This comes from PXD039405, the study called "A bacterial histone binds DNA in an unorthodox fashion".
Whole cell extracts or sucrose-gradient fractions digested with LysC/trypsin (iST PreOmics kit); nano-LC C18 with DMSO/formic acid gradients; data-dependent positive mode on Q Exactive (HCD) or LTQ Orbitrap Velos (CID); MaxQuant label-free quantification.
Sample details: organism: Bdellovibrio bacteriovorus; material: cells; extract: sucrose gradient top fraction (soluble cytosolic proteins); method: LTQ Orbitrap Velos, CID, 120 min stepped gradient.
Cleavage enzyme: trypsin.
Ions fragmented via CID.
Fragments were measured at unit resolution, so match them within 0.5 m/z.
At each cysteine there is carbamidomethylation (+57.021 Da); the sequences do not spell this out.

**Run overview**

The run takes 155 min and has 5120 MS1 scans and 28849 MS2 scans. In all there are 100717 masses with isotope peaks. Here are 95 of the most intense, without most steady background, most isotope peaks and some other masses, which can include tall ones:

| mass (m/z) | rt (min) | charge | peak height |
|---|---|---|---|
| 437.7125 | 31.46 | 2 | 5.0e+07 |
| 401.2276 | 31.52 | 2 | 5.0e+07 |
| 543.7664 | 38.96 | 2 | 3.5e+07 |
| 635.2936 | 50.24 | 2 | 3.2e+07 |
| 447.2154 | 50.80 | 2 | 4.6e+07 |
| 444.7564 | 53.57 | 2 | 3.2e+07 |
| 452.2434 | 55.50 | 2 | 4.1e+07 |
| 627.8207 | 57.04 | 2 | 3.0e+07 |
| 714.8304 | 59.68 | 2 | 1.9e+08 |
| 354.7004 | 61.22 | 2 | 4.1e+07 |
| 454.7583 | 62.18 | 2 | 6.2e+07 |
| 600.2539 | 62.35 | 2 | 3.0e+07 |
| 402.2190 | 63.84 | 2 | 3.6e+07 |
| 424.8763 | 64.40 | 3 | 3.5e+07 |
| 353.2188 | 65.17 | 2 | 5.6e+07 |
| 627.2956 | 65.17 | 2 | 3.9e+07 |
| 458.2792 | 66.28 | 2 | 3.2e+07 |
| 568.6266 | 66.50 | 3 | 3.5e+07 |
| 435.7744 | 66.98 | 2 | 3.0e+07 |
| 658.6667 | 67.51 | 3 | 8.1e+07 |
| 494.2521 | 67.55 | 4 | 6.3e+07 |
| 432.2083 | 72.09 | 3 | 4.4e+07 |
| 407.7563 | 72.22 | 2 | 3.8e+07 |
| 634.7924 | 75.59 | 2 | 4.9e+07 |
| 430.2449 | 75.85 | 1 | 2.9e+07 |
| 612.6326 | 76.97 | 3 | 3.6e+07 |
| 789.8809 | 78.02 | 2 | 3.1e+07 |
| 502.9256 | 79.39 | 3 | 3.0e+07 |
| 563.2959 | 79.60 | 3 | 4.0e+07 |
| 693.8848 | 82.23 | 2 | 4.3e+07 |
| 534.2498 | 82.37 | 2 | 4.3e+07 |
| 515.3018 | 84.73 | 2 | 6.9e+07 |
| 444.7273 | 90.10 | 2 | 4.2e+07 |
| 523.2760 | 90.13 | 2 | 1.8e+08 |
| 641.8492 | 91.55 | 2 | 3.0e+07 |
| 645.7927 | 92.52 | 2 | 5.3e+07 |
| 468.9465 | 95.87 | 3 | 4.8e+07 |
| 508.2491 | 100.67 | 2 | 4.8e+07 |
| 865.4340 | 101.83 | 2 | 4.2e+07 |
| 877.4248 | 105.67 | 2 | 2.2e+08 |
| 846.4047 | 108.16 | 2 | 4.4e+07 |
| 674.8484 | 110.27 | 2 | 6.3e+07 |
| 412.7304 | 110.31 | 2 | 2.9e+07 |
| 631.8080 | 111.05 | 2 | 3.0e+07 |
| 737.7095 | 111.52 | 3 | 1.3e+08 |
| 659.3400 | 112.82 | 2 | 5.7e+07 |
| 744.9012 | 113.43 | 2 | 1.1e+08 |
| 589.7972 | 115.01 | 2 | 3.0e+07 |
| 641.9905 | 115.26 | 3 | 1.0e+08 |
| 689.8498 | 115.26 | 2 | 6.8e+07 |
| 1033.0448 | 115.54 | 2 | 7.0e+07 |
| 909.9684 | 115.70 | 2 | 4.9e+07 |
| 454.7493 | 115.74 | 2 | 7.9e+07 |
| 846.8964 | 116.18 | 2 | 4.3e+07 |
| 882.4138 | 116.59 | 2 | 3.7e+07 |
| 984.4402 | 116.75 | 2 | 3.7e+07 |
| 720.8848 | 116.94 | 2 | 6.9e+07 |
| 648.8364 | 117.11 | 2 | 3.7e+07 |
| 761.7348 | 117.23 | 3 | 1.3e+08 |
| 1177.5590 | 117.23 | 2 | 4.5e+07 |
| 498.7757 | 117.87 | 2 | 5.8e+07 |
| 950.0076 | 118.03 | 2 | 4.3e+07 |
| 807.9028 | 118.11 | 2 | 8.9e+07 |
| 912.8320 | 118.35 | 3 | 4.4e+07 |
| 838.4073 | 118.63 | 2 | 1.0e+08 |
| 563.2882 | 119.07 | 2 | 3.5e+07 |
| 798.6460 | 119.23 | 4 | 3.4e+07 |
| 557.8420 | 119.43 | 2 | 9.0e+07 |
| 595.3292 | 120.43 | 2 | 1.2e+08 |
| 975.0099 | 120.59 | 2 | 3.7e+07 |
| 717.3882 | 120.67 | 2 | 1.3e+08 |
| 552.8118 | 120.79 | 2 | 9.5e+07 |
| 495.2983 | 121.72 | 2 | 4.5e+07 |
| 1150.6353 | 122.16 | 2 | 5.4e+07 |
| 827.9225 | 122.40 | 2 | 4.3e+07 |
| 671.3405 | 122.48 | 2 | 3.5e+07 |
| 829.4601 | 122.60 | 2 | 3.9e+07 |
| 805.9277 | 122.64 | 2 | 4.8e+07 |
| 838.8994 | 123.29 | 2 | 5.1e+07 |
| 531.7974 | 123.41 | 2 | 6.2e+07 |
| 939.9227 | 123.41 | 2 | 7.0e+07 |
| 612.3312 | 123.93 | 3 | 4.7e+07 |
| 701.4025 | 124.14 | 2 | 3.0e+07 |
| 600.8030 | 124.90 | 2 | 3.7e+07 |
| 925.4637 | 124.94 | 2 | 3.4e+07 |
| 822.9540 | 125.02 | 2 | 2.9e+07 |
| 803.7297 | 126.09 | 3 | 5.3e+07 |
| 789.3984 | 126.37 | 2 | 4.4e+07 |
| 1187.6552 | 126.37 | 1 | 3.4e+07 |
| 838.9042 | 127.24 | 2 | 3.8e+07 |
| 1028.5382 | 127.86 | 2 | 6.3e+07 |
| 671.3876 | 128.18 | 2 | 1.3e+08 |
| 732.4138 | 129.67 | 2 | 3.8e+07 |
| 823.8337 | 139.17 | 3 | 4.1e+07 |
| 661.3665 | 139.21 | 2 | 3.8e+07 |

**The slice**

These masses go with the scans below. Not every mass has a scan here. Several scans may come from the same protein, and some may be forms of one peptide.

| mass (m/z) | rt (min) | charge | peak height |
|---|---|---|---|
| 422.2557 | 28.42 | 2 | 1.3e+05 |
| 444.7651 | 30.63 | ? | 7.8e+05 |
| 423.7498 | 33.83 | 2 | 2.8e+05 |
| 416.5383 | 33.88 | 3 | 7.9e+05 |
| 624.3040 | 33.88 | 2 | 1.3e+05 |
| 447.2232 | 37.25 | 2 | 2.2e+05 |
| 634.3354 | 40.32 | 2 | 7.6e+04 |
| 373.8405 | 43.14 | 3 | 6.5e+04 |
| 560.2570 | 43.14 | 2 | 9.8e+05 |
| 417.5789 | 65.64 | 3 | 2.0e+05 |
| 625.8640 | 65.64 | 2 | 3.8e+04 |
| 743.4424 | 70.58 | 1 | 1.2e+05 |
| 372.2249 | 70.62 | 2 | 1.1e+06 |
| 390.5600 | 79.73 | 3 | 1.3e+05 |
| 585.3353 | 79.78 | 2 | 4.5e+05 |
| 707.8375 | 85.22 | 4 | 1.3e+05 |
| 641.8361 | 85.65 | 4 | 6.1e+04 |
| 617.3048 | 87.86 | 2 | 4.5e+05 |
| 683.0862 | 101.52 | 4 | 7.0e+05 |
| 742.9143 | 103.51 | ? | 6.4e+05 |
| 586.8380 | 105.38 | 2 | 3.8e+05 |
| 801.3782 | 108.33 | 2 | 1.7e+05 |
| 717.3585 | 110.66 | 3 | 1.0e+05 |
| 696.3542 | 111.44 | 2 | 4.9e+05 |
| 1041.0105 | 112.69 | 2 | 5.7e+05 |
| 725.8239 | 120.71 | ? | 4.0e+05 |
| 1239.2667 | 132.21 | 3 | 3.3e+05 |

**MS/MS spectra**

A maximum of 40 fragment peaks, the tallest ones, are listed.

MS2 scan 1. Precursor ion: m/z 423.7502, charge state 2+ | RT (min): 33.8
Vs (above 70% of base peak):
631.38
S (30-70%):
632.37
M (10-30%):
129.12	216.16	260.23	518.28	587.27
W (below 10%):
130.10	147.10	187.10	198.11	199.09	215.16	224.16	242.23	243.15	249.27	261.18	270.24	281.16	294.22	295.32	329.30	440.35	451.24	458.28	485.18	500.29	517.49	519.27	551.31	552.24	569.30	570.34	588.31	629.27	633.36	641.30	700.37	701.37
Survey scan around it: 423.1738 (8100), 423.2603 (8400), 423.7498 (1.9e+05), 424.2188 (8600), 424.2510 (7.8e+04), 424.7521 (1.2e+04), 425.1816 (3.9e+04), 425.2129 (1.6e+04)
Best candidate: SKLEELK
ID confidence: 0.98
Protein: Probable hydrolytic enzyme (Bd0873, Q6MPI1)
Assigned peaks: 147.10 [y1+], 260.23 [y2+], 518.28 [y4+], 631.38 [y5+], 216.16 [b2+], 329.30 [b3+], 458.28 [b4+], 587.27 [b5+], 700.37 [b6+], 129.12 [y1-H2O+], 242.23 [y2-H2O+], 500.29 [y4-H2O+], 198.11 [b2-H2O+], 440.35 [b4-H2O+], 569.30 [b5-H2O+], 519.27 [y4+ isotope], 588.31 [b5+ isotope], 632.37 [y5+ isotope], 701.37 [b6+ isotope]

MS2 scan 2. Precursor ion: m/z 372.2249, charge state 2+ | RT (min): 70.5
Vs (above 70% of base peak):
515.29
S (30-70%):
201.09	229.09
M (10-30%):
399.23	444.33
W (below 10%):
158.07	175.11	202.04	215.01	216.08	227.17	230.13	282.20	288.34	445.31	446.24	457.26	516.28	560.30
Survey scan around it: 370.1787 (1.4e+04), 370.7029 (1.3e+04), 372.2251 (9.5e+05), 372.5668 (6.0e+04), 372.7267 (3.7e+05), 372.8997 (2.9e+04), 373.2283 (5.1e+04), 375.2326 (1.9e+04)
Best candidate: DIAVGIR
ID confidence: 0.99
Protein: Putative Ni,Fe-hydrogenase I cytochrome b subunit (Bd1410, Q6MN52)
Assigned peaks: 175.11 [y1+], 444.33 [y4+], 515.29 [y5+], 229.09 [b2+], 399.23 [b4+], 201.09 [a2+], 445.31 [y4+ isotope], 516.28 [y5+ isotope]

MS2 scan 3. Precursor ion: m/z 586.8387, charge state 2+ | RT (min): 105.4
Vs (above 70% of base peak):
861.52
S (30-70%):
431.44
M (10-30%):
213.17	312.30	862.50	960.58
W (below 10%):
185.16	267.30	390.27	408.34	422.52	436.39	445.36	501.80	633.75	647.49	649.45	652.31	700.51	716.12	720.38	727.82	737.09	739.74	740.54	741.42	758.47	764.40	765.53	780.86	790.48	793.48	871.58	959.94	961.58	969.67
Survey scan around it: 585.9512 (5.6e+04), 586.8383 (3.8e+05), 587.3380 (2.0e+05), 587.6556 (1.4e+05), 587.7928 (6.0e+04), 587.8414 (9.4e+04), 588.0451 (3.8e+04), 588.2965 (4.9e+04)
Best candidate: VIVPDQIGFGK
ID confidence: 0.99
Protein: Probable hydrolytic enzyme (Bd0873, Q6MPI1)
Assigned peaks: 408.34 [y4+], 764.40 [y7+], 861.52 [y8+], 431.44 [y8++], 960.58 [y9+], 213.17 [b2+], 312.30 [b3+], 390.27 [y4-H2O+], 185.16 [a2+], 862.50 [y8+ isotope], 961.58 [y9+ isotope]

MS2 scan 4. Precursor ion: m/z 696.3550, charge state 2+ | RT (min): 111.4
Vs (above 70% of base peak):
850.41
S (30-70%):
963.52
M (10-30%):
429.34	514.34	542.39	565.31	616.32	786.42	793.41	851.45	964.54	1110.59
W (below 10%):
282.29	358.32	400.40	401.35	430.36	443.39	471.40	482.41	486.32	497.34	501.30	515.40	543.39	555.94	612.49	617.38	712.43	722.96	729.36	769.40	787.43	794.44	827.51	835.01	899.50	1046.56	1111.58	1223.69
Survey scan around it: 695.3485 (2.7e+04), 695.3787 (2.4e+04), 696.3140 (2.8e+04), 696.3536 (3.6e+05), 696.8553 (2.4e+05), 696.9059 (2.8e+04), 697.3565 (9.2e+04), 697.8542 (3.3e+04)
Best candidate: APLFIGIDM(ox)EGGR
ID confidence: 0.99
Protein: beta-N-acetylhexosaminidase (bglX2, Q6MRE1)
Assigned peaks: 565.31 [y5+], 793.41 [y7+], 850.41 [y8+], 963.52 [y9+], 482.41 [y9++], 1110.59 [y10+], 555.94 [y10++], 1223.69 [y11+], 612.49 [y11++], 282.29 [b3+], 429.34 [b4+], 542.39 [b5+], 712.43 [b7+], 827.51 [b8+], 400.40 [y4-H2O+], 401.35 [a4+], 514.34 [a5+], 430.36 [b4+ isotope], 543.39 [b5+ isotope], 794.44 [y7+ isotope], 851.45 [y8+ isotope], 964.54 [y9+ isotope], 1111.58 [y10+ isotope]

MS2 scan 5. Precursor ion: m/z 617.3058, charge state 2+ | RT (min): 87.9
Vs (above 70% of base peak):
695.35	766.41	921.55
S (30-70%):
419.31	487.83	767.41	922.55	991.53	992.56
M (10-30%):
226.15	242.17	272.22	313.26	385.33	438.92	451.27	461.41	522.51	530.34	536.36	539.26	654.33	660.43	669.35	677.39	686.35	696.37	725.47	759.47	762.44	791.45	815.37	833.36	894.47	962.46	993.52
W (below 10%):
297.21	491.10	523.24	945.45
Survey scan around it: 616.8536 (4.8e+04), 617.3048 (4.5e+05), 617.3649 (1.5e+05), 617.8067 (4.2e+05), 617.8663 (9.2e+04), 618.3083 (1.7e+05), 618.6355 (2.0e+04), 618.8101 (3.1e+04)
Best candidate: AGNPQAFEFPR
ID confidence: 0.99
Protein: tRNA N6-adenosine threonylcarbamoyltransferase (tsaD, Q6MQ48)
Assigned peaks: 272.22 [y2+], 419.31 [y3+], 695.35 [y5+], 766.41 [y6+], 894.47 [y7+], 991.53 [y8+], 539.26 [b6+], 686.35 [b7+], 815.37 [b8+], 962.46 [b9+], 677.39 [y5-H2O+], 226.15 [b3-NH3+], 451.27 [b5-NH3+], 669.35 [b7-NH3+], 945.45 [b9-NH3+], 696.37 [y5+ isotope], 767.41 [y6+ isotope]

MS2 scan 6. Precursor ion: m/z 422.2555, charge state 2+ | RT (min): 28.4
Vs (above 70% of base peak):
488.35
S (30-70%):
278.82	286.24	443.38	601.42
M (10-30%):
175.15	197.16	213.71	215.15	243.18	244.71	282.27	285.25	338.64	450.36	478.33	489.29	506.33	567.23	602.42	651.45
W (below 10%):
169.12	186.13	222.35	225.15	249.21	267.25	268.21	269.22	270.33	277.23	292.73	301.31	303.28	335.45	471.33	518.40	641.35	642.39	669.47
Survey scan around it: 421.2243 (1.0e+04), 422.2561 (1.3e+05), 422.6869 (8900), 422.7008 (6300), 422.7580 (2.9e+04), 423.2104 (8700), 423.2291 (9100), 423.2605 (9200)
Best candidate: no peptide assigned

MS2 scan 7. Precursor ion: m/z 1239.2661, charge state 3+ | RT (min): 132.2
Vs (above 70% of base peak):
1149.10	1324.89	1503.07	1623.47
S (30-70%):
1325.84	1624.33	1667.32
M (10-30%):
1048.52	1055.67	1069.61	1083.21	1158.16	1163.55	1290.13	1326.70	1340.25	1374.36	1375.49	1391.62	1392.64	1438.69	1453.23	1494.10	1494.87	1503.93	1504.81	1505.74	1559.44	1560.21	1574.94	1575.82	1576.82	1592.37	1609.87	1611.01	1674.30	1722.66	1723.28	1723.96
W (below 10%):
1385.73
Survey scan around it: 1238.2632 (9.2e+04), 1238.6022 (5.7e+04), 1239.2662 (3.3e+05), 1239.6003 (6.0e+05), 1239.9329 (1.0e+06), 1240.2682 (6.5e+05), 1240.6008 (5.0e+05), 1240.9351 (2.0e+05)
Best candidate: GSGAPQTIEQVGIFSYYNEVALDLDSENSHLSFK
ID confidence: 0.90
Protein: 2-succinyl-5-enolpyruvyl-6-hydroxy-3-cyclohexene-1-carboxylate synthase (menD, Q6MHQ6)
Assigned peaks: 1048.52 [y9+], 1163.55 [y10+], 1391.62 [y12+], 1575.82 [y14+], 1324.89 [y23++], 1374.36 [y24++], 1438.69 [y25++], 1503.07 [y26++], 1559.44 [y27++], 1609.87 [y28++], 1674.30 [y29++], 1722.66 [y30++], 1385.73 [b14+], 1392.64 [y12+ isotope], 1576.82 [y14+ isotope]

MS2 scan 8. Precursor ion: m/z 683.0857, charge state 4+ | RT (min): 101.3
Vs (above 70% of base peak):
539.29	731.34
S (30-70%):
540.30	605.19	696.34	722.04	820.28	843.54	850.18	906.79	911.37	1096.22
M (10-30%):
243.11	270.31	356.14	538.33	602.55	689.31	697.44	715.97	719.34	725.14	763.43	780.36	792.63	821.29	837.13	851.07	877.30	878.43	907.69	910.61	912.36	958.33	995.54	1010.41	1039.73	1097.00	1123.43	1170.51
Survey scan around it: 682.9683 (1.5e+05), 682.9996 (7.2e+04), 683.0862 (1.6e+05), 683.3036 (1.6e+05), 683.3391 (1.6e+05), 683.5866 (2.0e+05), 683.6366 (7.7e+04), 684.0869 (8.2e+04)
Best candidate: no confident match

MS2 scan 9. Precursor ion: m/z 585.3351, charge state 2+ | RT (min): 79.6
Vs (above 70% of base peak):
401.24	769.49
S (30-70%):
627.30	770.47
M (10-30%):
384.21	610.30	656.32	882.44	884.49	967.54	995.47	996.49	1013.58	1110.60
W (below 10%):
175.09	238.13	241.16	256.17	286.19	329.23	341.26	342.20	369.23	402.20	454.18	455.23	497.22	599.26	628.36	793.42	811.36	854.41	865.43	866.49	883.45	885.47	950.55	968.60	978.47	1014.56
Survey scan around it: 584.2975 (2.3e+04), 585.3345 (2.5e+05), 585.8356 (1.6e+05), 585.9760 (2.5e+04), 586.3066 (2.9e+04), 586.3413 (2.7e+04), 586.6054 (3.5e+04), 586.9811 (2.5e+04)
Best candidate: REDLIPSALR
ID confidence: 0.99
Protein: PilZ domain-containing protein (Bd3737, Q6MH26)
Assigned peaks: 175.09 [y1+], 656.32 [y6+], 769.49 [y7+], 884.49 [y8+], 1013.58 [y9+], 286.19 [b2+], 401.24 [b3+], 627.30 [b5+], 811.36 [b7+], 882.44 [b8+], 995.47 [b9+], 341.26 [y3-H2O+], 342.20 [y3-NH3+], 384.21 [b3-NH3+], 497.22 [b4-NH3+], 610.30 [b5-NH3+], 793.42 [b7-H2O+], 865.43 [b8-NH3+], 978.47 [b9-NH3+], 599.26 [a5+], 854.41 [a8+], 967.54 [a9+], 402.20 [b3+ isotope], 628.36 [b5+ isotope], 770.47 [y7+ isotope], 883.45 [b8+ isotope], 885.47 [y8+ isotope], 1014.56 [y9+ isotope]

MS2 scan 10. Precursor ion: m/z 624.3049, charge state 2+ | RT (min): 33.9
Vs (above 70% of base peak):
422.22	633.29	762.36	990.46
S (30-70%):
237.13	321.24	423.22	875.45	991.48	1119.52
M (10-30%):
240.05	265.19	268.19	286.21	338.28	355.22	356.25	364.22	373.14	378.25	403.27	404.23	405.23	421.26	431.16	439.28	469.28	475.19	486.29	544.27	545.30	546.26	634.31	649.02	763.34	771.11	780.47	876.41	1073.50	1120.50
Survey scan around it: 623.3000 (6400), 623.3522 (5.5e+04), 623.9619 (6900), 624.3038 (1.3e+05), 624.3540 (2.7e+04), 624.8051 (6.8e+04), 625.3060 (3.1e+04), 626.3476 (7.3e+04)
Best candidate: KEDLEASYHR
ID confidence: 0.99
Protein: beta-N-acetylhexosaminidase (bglX2, Q6MRE1)
Assigned peaks: 475.19 [y3+], 633.29 [y5+], 762.36 [y6+], 875.45 [y7+], 990.46 [y8+], 1119.52 [y9+], 373.14 [b3+], 486.29 [b4+], 1073.50 [b9+], 544.27 [y4-H2O+], 545.30 [y4-NH3+], 240.05 [b2-H2O+], 355.22 [b3-H2O+], 356.25 [b3-NH3+], 469.28 [b4-NH3+], 634.31 [y5+ isotope], 763.34 [y6+ isotope], 876.41 [y7+ isotope], 991.48 [y8+ isotope], 1120.50 [y9+ isotope]

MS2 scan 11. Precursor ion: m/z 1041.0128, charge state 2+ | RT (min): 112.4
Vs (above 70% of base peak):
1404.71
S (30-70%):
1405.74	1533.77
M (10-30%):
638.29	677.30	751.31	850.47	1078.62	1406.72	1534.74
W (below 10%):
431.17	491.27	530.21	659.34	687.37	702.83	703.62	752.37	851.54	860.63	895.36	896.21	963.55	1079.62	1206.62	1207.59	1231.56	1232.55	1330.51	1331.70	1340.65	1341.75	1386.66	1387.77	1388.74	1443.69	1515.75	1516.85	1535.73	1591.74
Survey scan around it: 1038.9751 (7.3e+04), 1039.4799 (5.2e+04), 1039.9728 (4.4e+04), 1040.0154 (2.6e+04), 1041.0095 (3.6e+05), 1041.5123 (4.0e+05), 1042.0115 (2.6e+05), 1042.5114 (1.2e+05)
Best candidate: VFDSVEPTQDIVIM(ox)NTEK
ID confidence: 0.99
Protein: EfeO-type cupredoxin-like domain-containing protein (Bd0792, Q6MPQ5)
Assigned peaks: 491.27 [y4+], 638.29 [y5+], 751.31 [y6+], 850.47 [y7+], 963.55 [y8+], 1078.62 [y9+], 1206.62 [y10+], 1404.71 [y12+], 702.83 [y12++], 1533.77 [y13+], 860.63 [y15++], 677.30 [b6+], 1231.56 [b11+], 1330.51 [b12+], 1443.69 [b13+], 1386.66 [y12-H2O+], 1387.77 [y12-NH3+], 1515.75 [y13-H2O+], 431.17 [b4-H2O+], 530.21 [b5-H2O+], 659.34 [b6-H2O+], 752.37 [y6+ isotope], 851.54 [y7+ isotope], 1079.62 [y9+ isotope], 1232.55 [b11+ isotope], 1331.70 [b12+ isotope], 1388.74 [y12-NH3+ isotope], 1405.74 [y12+ isotope], 1516.85 [y13-H2O+ isotope], 1534.74 [y13+ isotope]

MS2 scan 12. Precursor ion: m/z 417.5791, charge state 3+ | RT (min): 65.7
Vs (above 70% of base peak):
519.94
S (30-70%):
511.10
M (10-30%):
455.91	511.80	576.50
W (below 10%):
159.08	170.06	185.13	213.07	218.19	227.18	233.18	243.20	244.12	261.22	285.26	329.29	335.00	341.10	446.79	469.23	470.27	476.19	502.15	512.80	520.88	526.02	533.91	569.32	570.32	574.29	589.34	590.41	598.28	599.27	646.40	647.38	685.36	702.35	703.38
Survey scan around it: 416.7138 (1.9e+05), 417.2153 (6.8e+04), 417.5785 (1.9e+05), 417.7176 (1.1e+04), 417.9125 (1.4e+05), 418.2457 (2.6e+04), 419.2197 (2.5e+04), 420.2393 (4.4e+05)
Best candidate: VIQELVHTGVR
ID confidence: 0.99
Protein: 2-succinyl-5-enolpyruvyl-6-hydroxy-3-cyclohexene-1-carboxylate synthase (menD, Q6MHQ6)
Assigned peaks: 569.32 [y5+], 285.26 [y5++], 455.91 [y8++], 519.94 [y9++], 576.50 [y10++], 213.07 [b2+], 185.13 [a2+]

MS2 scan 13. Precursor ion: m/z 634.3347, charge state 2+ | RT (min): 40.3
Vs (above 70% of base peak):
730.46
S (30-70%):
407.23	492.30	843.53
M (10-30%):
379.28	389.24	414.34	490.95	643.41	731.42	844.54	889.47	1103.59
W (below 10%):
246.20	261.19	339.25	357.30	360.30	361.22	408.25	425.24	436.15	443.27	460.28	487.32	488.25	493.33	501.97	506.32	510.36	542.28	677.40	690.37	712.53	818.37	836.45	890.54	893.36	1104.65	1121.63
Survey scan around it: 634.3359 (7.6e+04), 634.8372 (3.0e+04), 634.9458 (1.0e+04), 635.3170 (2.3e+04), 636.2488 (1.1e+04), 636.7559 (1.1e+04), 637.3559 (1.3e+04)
Best candidate: ETGHISTQGPLK
ID confidence: 0.99
Protein: Lipoprotein (Bd3634, Q6MHB6)
Assigned peaks: 357.30 [y3+], 414.34 [y4+], 542.28 [y5+], 643.41 [y6+], 730.46 [y7+], 843.53 [y8+], 490.95 [y9++], 425.24 [b4+], 339.25 [y3-H2O+], 712.53 [y7-H2O+], 407.23 [b4-H2O+], 836.45 [b8-H2O+], 893.36 [b9-H2O+], 1103.59 [b11-H2O+], 408.25 [b4-H2O+ isotope], 731.42 [y7+ isotope], 844.54 [y8+ isotope]

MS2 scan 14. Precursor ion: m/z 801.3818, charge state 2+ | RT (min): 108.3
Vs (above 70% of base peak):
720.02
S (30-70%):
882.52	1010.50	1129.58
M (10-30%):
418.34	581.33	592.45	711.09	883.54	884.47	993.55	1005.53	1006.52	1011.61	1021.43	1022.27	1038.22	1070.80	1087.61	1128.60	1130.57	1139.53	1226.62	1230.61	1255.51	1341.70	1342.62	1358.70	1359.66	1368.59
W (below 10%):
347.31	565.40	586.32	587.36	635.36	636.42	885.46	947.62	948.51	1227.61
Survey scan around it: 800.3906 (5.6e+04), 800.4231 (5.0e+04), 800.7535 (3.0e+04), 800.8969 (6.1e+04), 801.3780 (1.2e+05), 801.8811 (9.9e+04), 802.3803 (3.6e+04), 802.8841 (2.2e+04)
Best candidate: YPDSEQGMIYAISK
ID confidence: 0.99
Protein: 2-succinyl-5-enolpyruvyl-6-hydroxy-3-cyclohexene-1-carboxylate synthase (menD, Q6MHQ6)
Assigned peaks: 347.31 [y3+], 418.34 [y4+], 581.33 [y5+], 882.52 [y8+], 1010.50 [y9+], 1139.53 [y10+], 1226.62 [y11+], 1341.70 [y12+], 720.02 [y13++], 1021.43 [b9+], 1255.51 [b11+], 1368.59 [b12+], 993.55 [y9-NH3+], 883.54 [y8+ isotope], 1011.61 [y9+ isotope], 1022.27 [b9+ isotope], 1342.62 [y12+ isotope]

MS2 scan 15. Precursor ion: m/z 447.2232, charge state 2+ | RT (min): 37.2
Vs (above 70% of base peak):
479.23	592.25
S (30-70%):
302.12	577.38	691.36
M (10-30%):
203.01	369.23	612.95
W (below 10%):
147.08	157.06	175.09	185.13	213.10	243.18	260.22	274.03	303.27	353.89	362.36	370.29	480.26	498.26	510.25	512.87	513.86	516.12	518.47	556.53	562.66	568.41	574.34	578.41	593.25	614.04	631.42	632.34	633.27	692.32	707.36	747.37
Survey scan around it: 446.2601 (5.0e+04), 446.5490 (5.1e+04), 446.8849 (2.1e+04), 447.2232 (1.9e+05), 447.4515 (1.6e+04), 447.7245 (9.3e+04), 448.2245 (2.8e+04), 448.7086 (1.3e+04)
Best candidate: SDVITCAK
ID confidence: 0.99
Protein: beta-N-acetylhexosaminidase (bglX2, Q6MRE1)
Assigned peaks: 147.08 [y1+], 479.23 [y4+], 592.25 [y5+], 691.36 [y6+], 203.01 [b2+], 302.12 [b3+], 516.12 [b5+], 747.37 [b7+], 574.34 [y5-H2O+], 185.13 [b2-H2O+], 498.26 [b5-H2O+], 175.09 [a2+], 274.03 [a3+], 480.26 [y4+ isotope], 593.25 [y5+ isotope], 692.32 [y6+ isotope]

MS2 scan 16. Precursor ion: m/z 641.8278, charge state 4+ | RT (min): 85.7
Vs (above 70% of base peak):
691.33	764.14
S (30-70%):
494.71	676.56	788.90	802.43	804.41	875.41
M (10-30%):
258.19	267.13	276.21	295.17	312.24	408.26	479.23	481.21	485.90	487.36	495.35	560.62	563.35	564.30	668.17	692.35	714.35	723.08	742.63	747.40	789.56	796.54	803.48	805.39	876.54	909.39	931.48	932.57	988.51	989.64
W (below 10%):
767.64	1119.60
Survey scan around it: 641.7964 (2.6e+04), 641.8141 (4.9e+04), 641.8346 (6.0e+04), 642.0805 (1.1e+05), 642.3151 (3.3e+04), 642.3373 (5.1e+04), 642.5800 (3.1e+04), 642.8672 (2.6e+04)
Best candidate: SISHIIGQHM(ox)FIGVSGHALTADEK
ID confidence: 0.90
Protein: beta-N-acetylhexosaminidase (bglX2, Q6MRE1)
Assigned peaks: 276.21 [y2+], 563.35 [y5+], 747.40 [y7+], 723.08 [y14++], 796.54 [y15++], 788.90 [y22+++], 487.36 [b9++], 691.33 [b12++], 909.39 [b17++], 668.17 [b19+++], 764.14 [b22+++], 258.19 [y2-H2O+], 676.56 [y6+ or y19+++]

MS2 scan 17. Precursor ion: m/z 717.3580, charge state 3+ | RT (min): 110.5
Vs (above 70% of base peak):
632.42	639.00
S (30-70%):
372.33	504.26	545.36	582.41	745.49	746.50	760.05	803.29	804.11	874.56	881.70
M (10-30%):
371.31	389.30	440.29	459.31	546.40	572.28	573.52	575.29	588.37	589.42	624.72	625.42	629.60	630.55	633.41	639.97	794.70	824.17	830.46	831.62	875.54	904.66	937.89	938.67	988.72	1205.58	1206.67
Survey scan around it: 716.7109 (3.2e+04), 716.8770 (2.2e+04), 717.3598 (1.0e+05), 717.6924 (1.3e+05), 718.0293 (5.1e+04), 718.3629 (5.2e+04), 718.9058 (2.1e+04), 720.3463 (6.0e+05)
Best candidate: VFM(ox)HLEEM(ox)NLEISGVITR
ID confidence: 0.99
Protein: PilZ domain-containing protein (Bd3737, Q6MH26)
Assigned peaks: 389.30 [y3+], 545.36 [y5+], 632.42 [y6+], 745.49 [y7+], 874.56 [y8+], 624.72 [y11++], 582.41 [b9++], 639.00 [b10++], 760.05 [b12++], 803.29 [b13++], 881.70 [b15++], 937.89 [b16++], 988.72 [b17++], 371.31 [y3-H2O+], 546.40 [y5+ isotope], 633.41 [y6+ isotope], 746.50 [y7+ isotope], 875.54 [y8+ isotope]

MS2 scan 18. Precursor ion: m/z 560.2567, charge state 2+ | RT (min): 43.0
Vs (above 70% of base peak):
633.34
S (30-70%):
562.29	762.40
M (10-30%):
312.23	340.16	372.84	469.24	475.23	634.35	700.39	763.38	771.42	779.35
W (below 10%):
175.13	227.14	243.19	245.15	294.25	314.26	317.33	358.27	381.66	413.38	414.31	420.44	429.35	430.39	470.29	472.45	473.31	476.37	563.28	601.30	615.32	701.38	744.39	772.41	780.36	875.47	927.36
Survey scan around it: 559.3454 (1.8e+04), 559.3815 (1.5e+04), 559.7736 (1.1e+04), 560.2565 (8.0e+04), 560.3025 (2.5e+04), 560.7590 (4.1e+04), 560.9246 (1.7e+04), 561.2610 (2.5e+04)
Compared with scan 10, the neutral mass is about 128.10 Da lighter. Recurring here: scan 10's y3+, y5+, y6+ and y7+. Moved by the same mass: scan 10's b3+ to 245.15 (b2+ here), b4+ to 358.27 (b3+ here).
Best candidate: EDLEASYHR
ID confidence: 0.99
Protein: beta-N-acetylhexosaminidase (bglX2, Q6MRE1)
Assigned peaks: 175.13 [y1+], 312.23 [y2+], 475.23 [y3+], 562.29 [y4+], 633.34 [y5+], 317.33 [y5++], 762.40 [y6+], 381.66 [y6++], 875.47 [y7+], 245.15 [b2+], 358.27 [b3+], 294.25 [y2-H2O+], 615.32 [y5-H2O+], 744.39 [y6-H2O+], 372.84 [y6-H2O++], 227.14 [b2-H2O+], 340.16 [b3-H2O+], 469.24 [b4-H2O+], 927.36 [b8-H2O+], 470.29 [b4-H2O+ isotope], 476.37 [y3+ isotope], 563.28 [y4+ isotope], 634.35 [y5+ isotope], 763.38 [y6+ isotope]

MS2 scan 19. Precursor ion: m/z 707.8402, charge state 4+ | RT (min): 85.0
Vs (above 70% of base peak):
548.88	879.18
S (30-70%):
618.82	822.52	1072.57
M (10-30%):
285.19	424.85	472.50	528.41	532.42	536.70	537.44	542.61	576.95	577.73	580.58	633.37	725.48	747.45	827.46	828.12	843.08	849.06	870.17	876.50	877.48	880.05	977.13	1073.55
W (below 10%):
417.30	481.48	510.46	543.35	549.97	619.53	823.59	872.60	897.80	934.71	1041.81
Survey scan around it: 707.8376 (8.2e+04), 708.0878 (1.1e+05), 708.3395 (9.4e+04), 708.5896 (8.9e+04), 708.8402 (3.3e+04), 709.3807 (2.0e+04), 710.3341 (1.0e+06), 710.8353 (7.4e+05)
Best candidate: HFPGHGNTIVDSHEDLPVENTDLER
ID confidence: 0.99
Protein: beta-N-acetylhexosaminidase (bglX2, Q6MRE1)
Assigned peaks: 417.30 [y3+], 532.42 [y4+], 876.50 [y7+], 1072.57 [y9+], 827.46 [y14++], 934.71 [y16++], 849.06 [y23+++], 285.19 [b2+], 424.85 [b8++], 481.48 [b9++], 822.52 [b15++], 548.88 [b15+++], 879.18 [b16++], 618.82 [b17+++], 977.13 [b18++], 870.17 [b16-H2O++], 633.37 [y5+ or b6+], 747.45 [y6+ or b7+], 1041.81 [y18++ or b19++], 877.48 [y7+ isotope], 1073.55 [y9+ isotope]

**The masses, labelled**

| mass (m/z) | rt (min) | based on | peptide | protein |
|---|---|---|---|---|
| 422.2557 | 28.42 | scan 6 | unassigned | - |
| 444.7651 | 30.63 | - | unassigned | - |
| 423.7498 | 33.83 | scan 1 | SKLEELK | Probable hydrolytic enzyme (Q6MPI1) |
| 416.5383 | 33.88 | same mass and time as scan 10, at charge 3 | KEDLEASYHR | bglX2 |
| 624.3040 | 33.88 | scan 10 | KEDLEASYHR | bglX2 |
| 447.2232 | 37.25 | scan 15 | SDVITCAK | bglX2 |
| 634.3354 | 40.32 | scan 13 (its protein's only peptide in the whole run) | ETGHISTQGPLK | Lipoprotein (Q6MHB6) (rests on one peptide) |
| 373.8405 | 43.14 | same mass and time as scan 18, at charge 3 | EDLEASYHR | bglX2 |
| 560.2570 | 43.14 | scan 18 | EDLEASYHR | bglX2 |
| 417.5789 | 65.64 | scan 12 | VIQELVHTGVR | menD |
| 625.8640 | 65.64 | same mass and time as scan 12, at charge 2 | VIQELVHTGVR | menD |
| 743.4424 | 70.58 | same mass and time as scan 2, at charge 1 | DIAVGIR | Putative Ni,Fe-hydrogenase I cytochrome b subunit (Q6MN52) |
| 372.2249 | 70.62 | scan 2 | DIAVGIR | Putative Ni,Fe-hydrogenase I cytochrome b subunit (Q6MN52) |
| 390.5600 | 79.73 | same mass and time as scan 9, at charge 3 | REDLIPSALR | PilZ domain-containing protein (Q6MH26) |
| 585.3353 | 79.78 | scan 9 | REDLIPSALR | PilZ domain-containing protein (Q6MH26) |
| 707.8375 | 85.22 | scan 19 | HFPGHGNTIVDSHEDLPVENTDLER | bglX2 |
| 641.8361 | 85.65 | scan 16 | SISHIIGQHM(ox)FIGVSGHALTADEK | bglX2 |
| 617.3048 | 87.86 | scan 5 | AGNPQAFEFPR | tsaD |
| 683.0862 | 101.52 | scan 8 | unassigned | - |
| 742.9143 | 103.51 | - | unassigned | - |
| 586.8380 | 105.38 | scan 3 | VIVPDQIGFGK | Probable hydrolytic enzyme (Q6MPI1) |
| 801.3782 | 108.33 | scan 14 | YPDSEQGMIYAISK | menD |
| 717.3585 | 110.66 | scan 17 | VFM(ox)HLEEM(ox)NLEISGVITR | PilZ domain-containing protein (Q6MH26) |
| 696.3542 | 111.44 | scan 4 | APLFIGIDM(ox)EGGR | bglX2 |
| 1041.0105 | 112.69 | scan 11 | VFDSVEPTQDIVIM(ox)NTEK | EfeO-type cupredoxin-like domain-containing protein (Q6MPQ5) |
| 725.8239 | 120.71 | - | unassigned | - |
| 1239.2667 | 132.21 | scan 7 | GSGAPQTIEQVGIFSYYNEVALDLDSENSHLSFK | menD |

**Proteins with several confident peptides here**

- Scans 1 and 3: 2 peptides of Probable hydrolytic enzyme (Bd0873, Q6MPI1). These scans cover residues 103-113 and 309-315 of its 337 residues.
- Scans 4, 10, 15, 16, 18 and 19: 6 peptides of beta-N-acetylhexosaminidase (bglX2, Q6MRE1). These scans cover residues 2-25, 67-79, 166-198 and 313-322 of its 370 residues.
- Scans 7, 12 and 14: 3 peptides of 2-succinyl-5-enolpyruvyl-6-hydroxy-3-cyclohexene-1-carboxylate synthase (menD, Q6MHQ6). These scans cover residues 10-20, 109-142 and 345-358 of its 526 residues.
- Scans 9 and 17: 2 peptides of PilZ domain-containing protein (Bd3737, Q6MH26). These scans cover residues 53-62 and 75-92 of its 130 residues.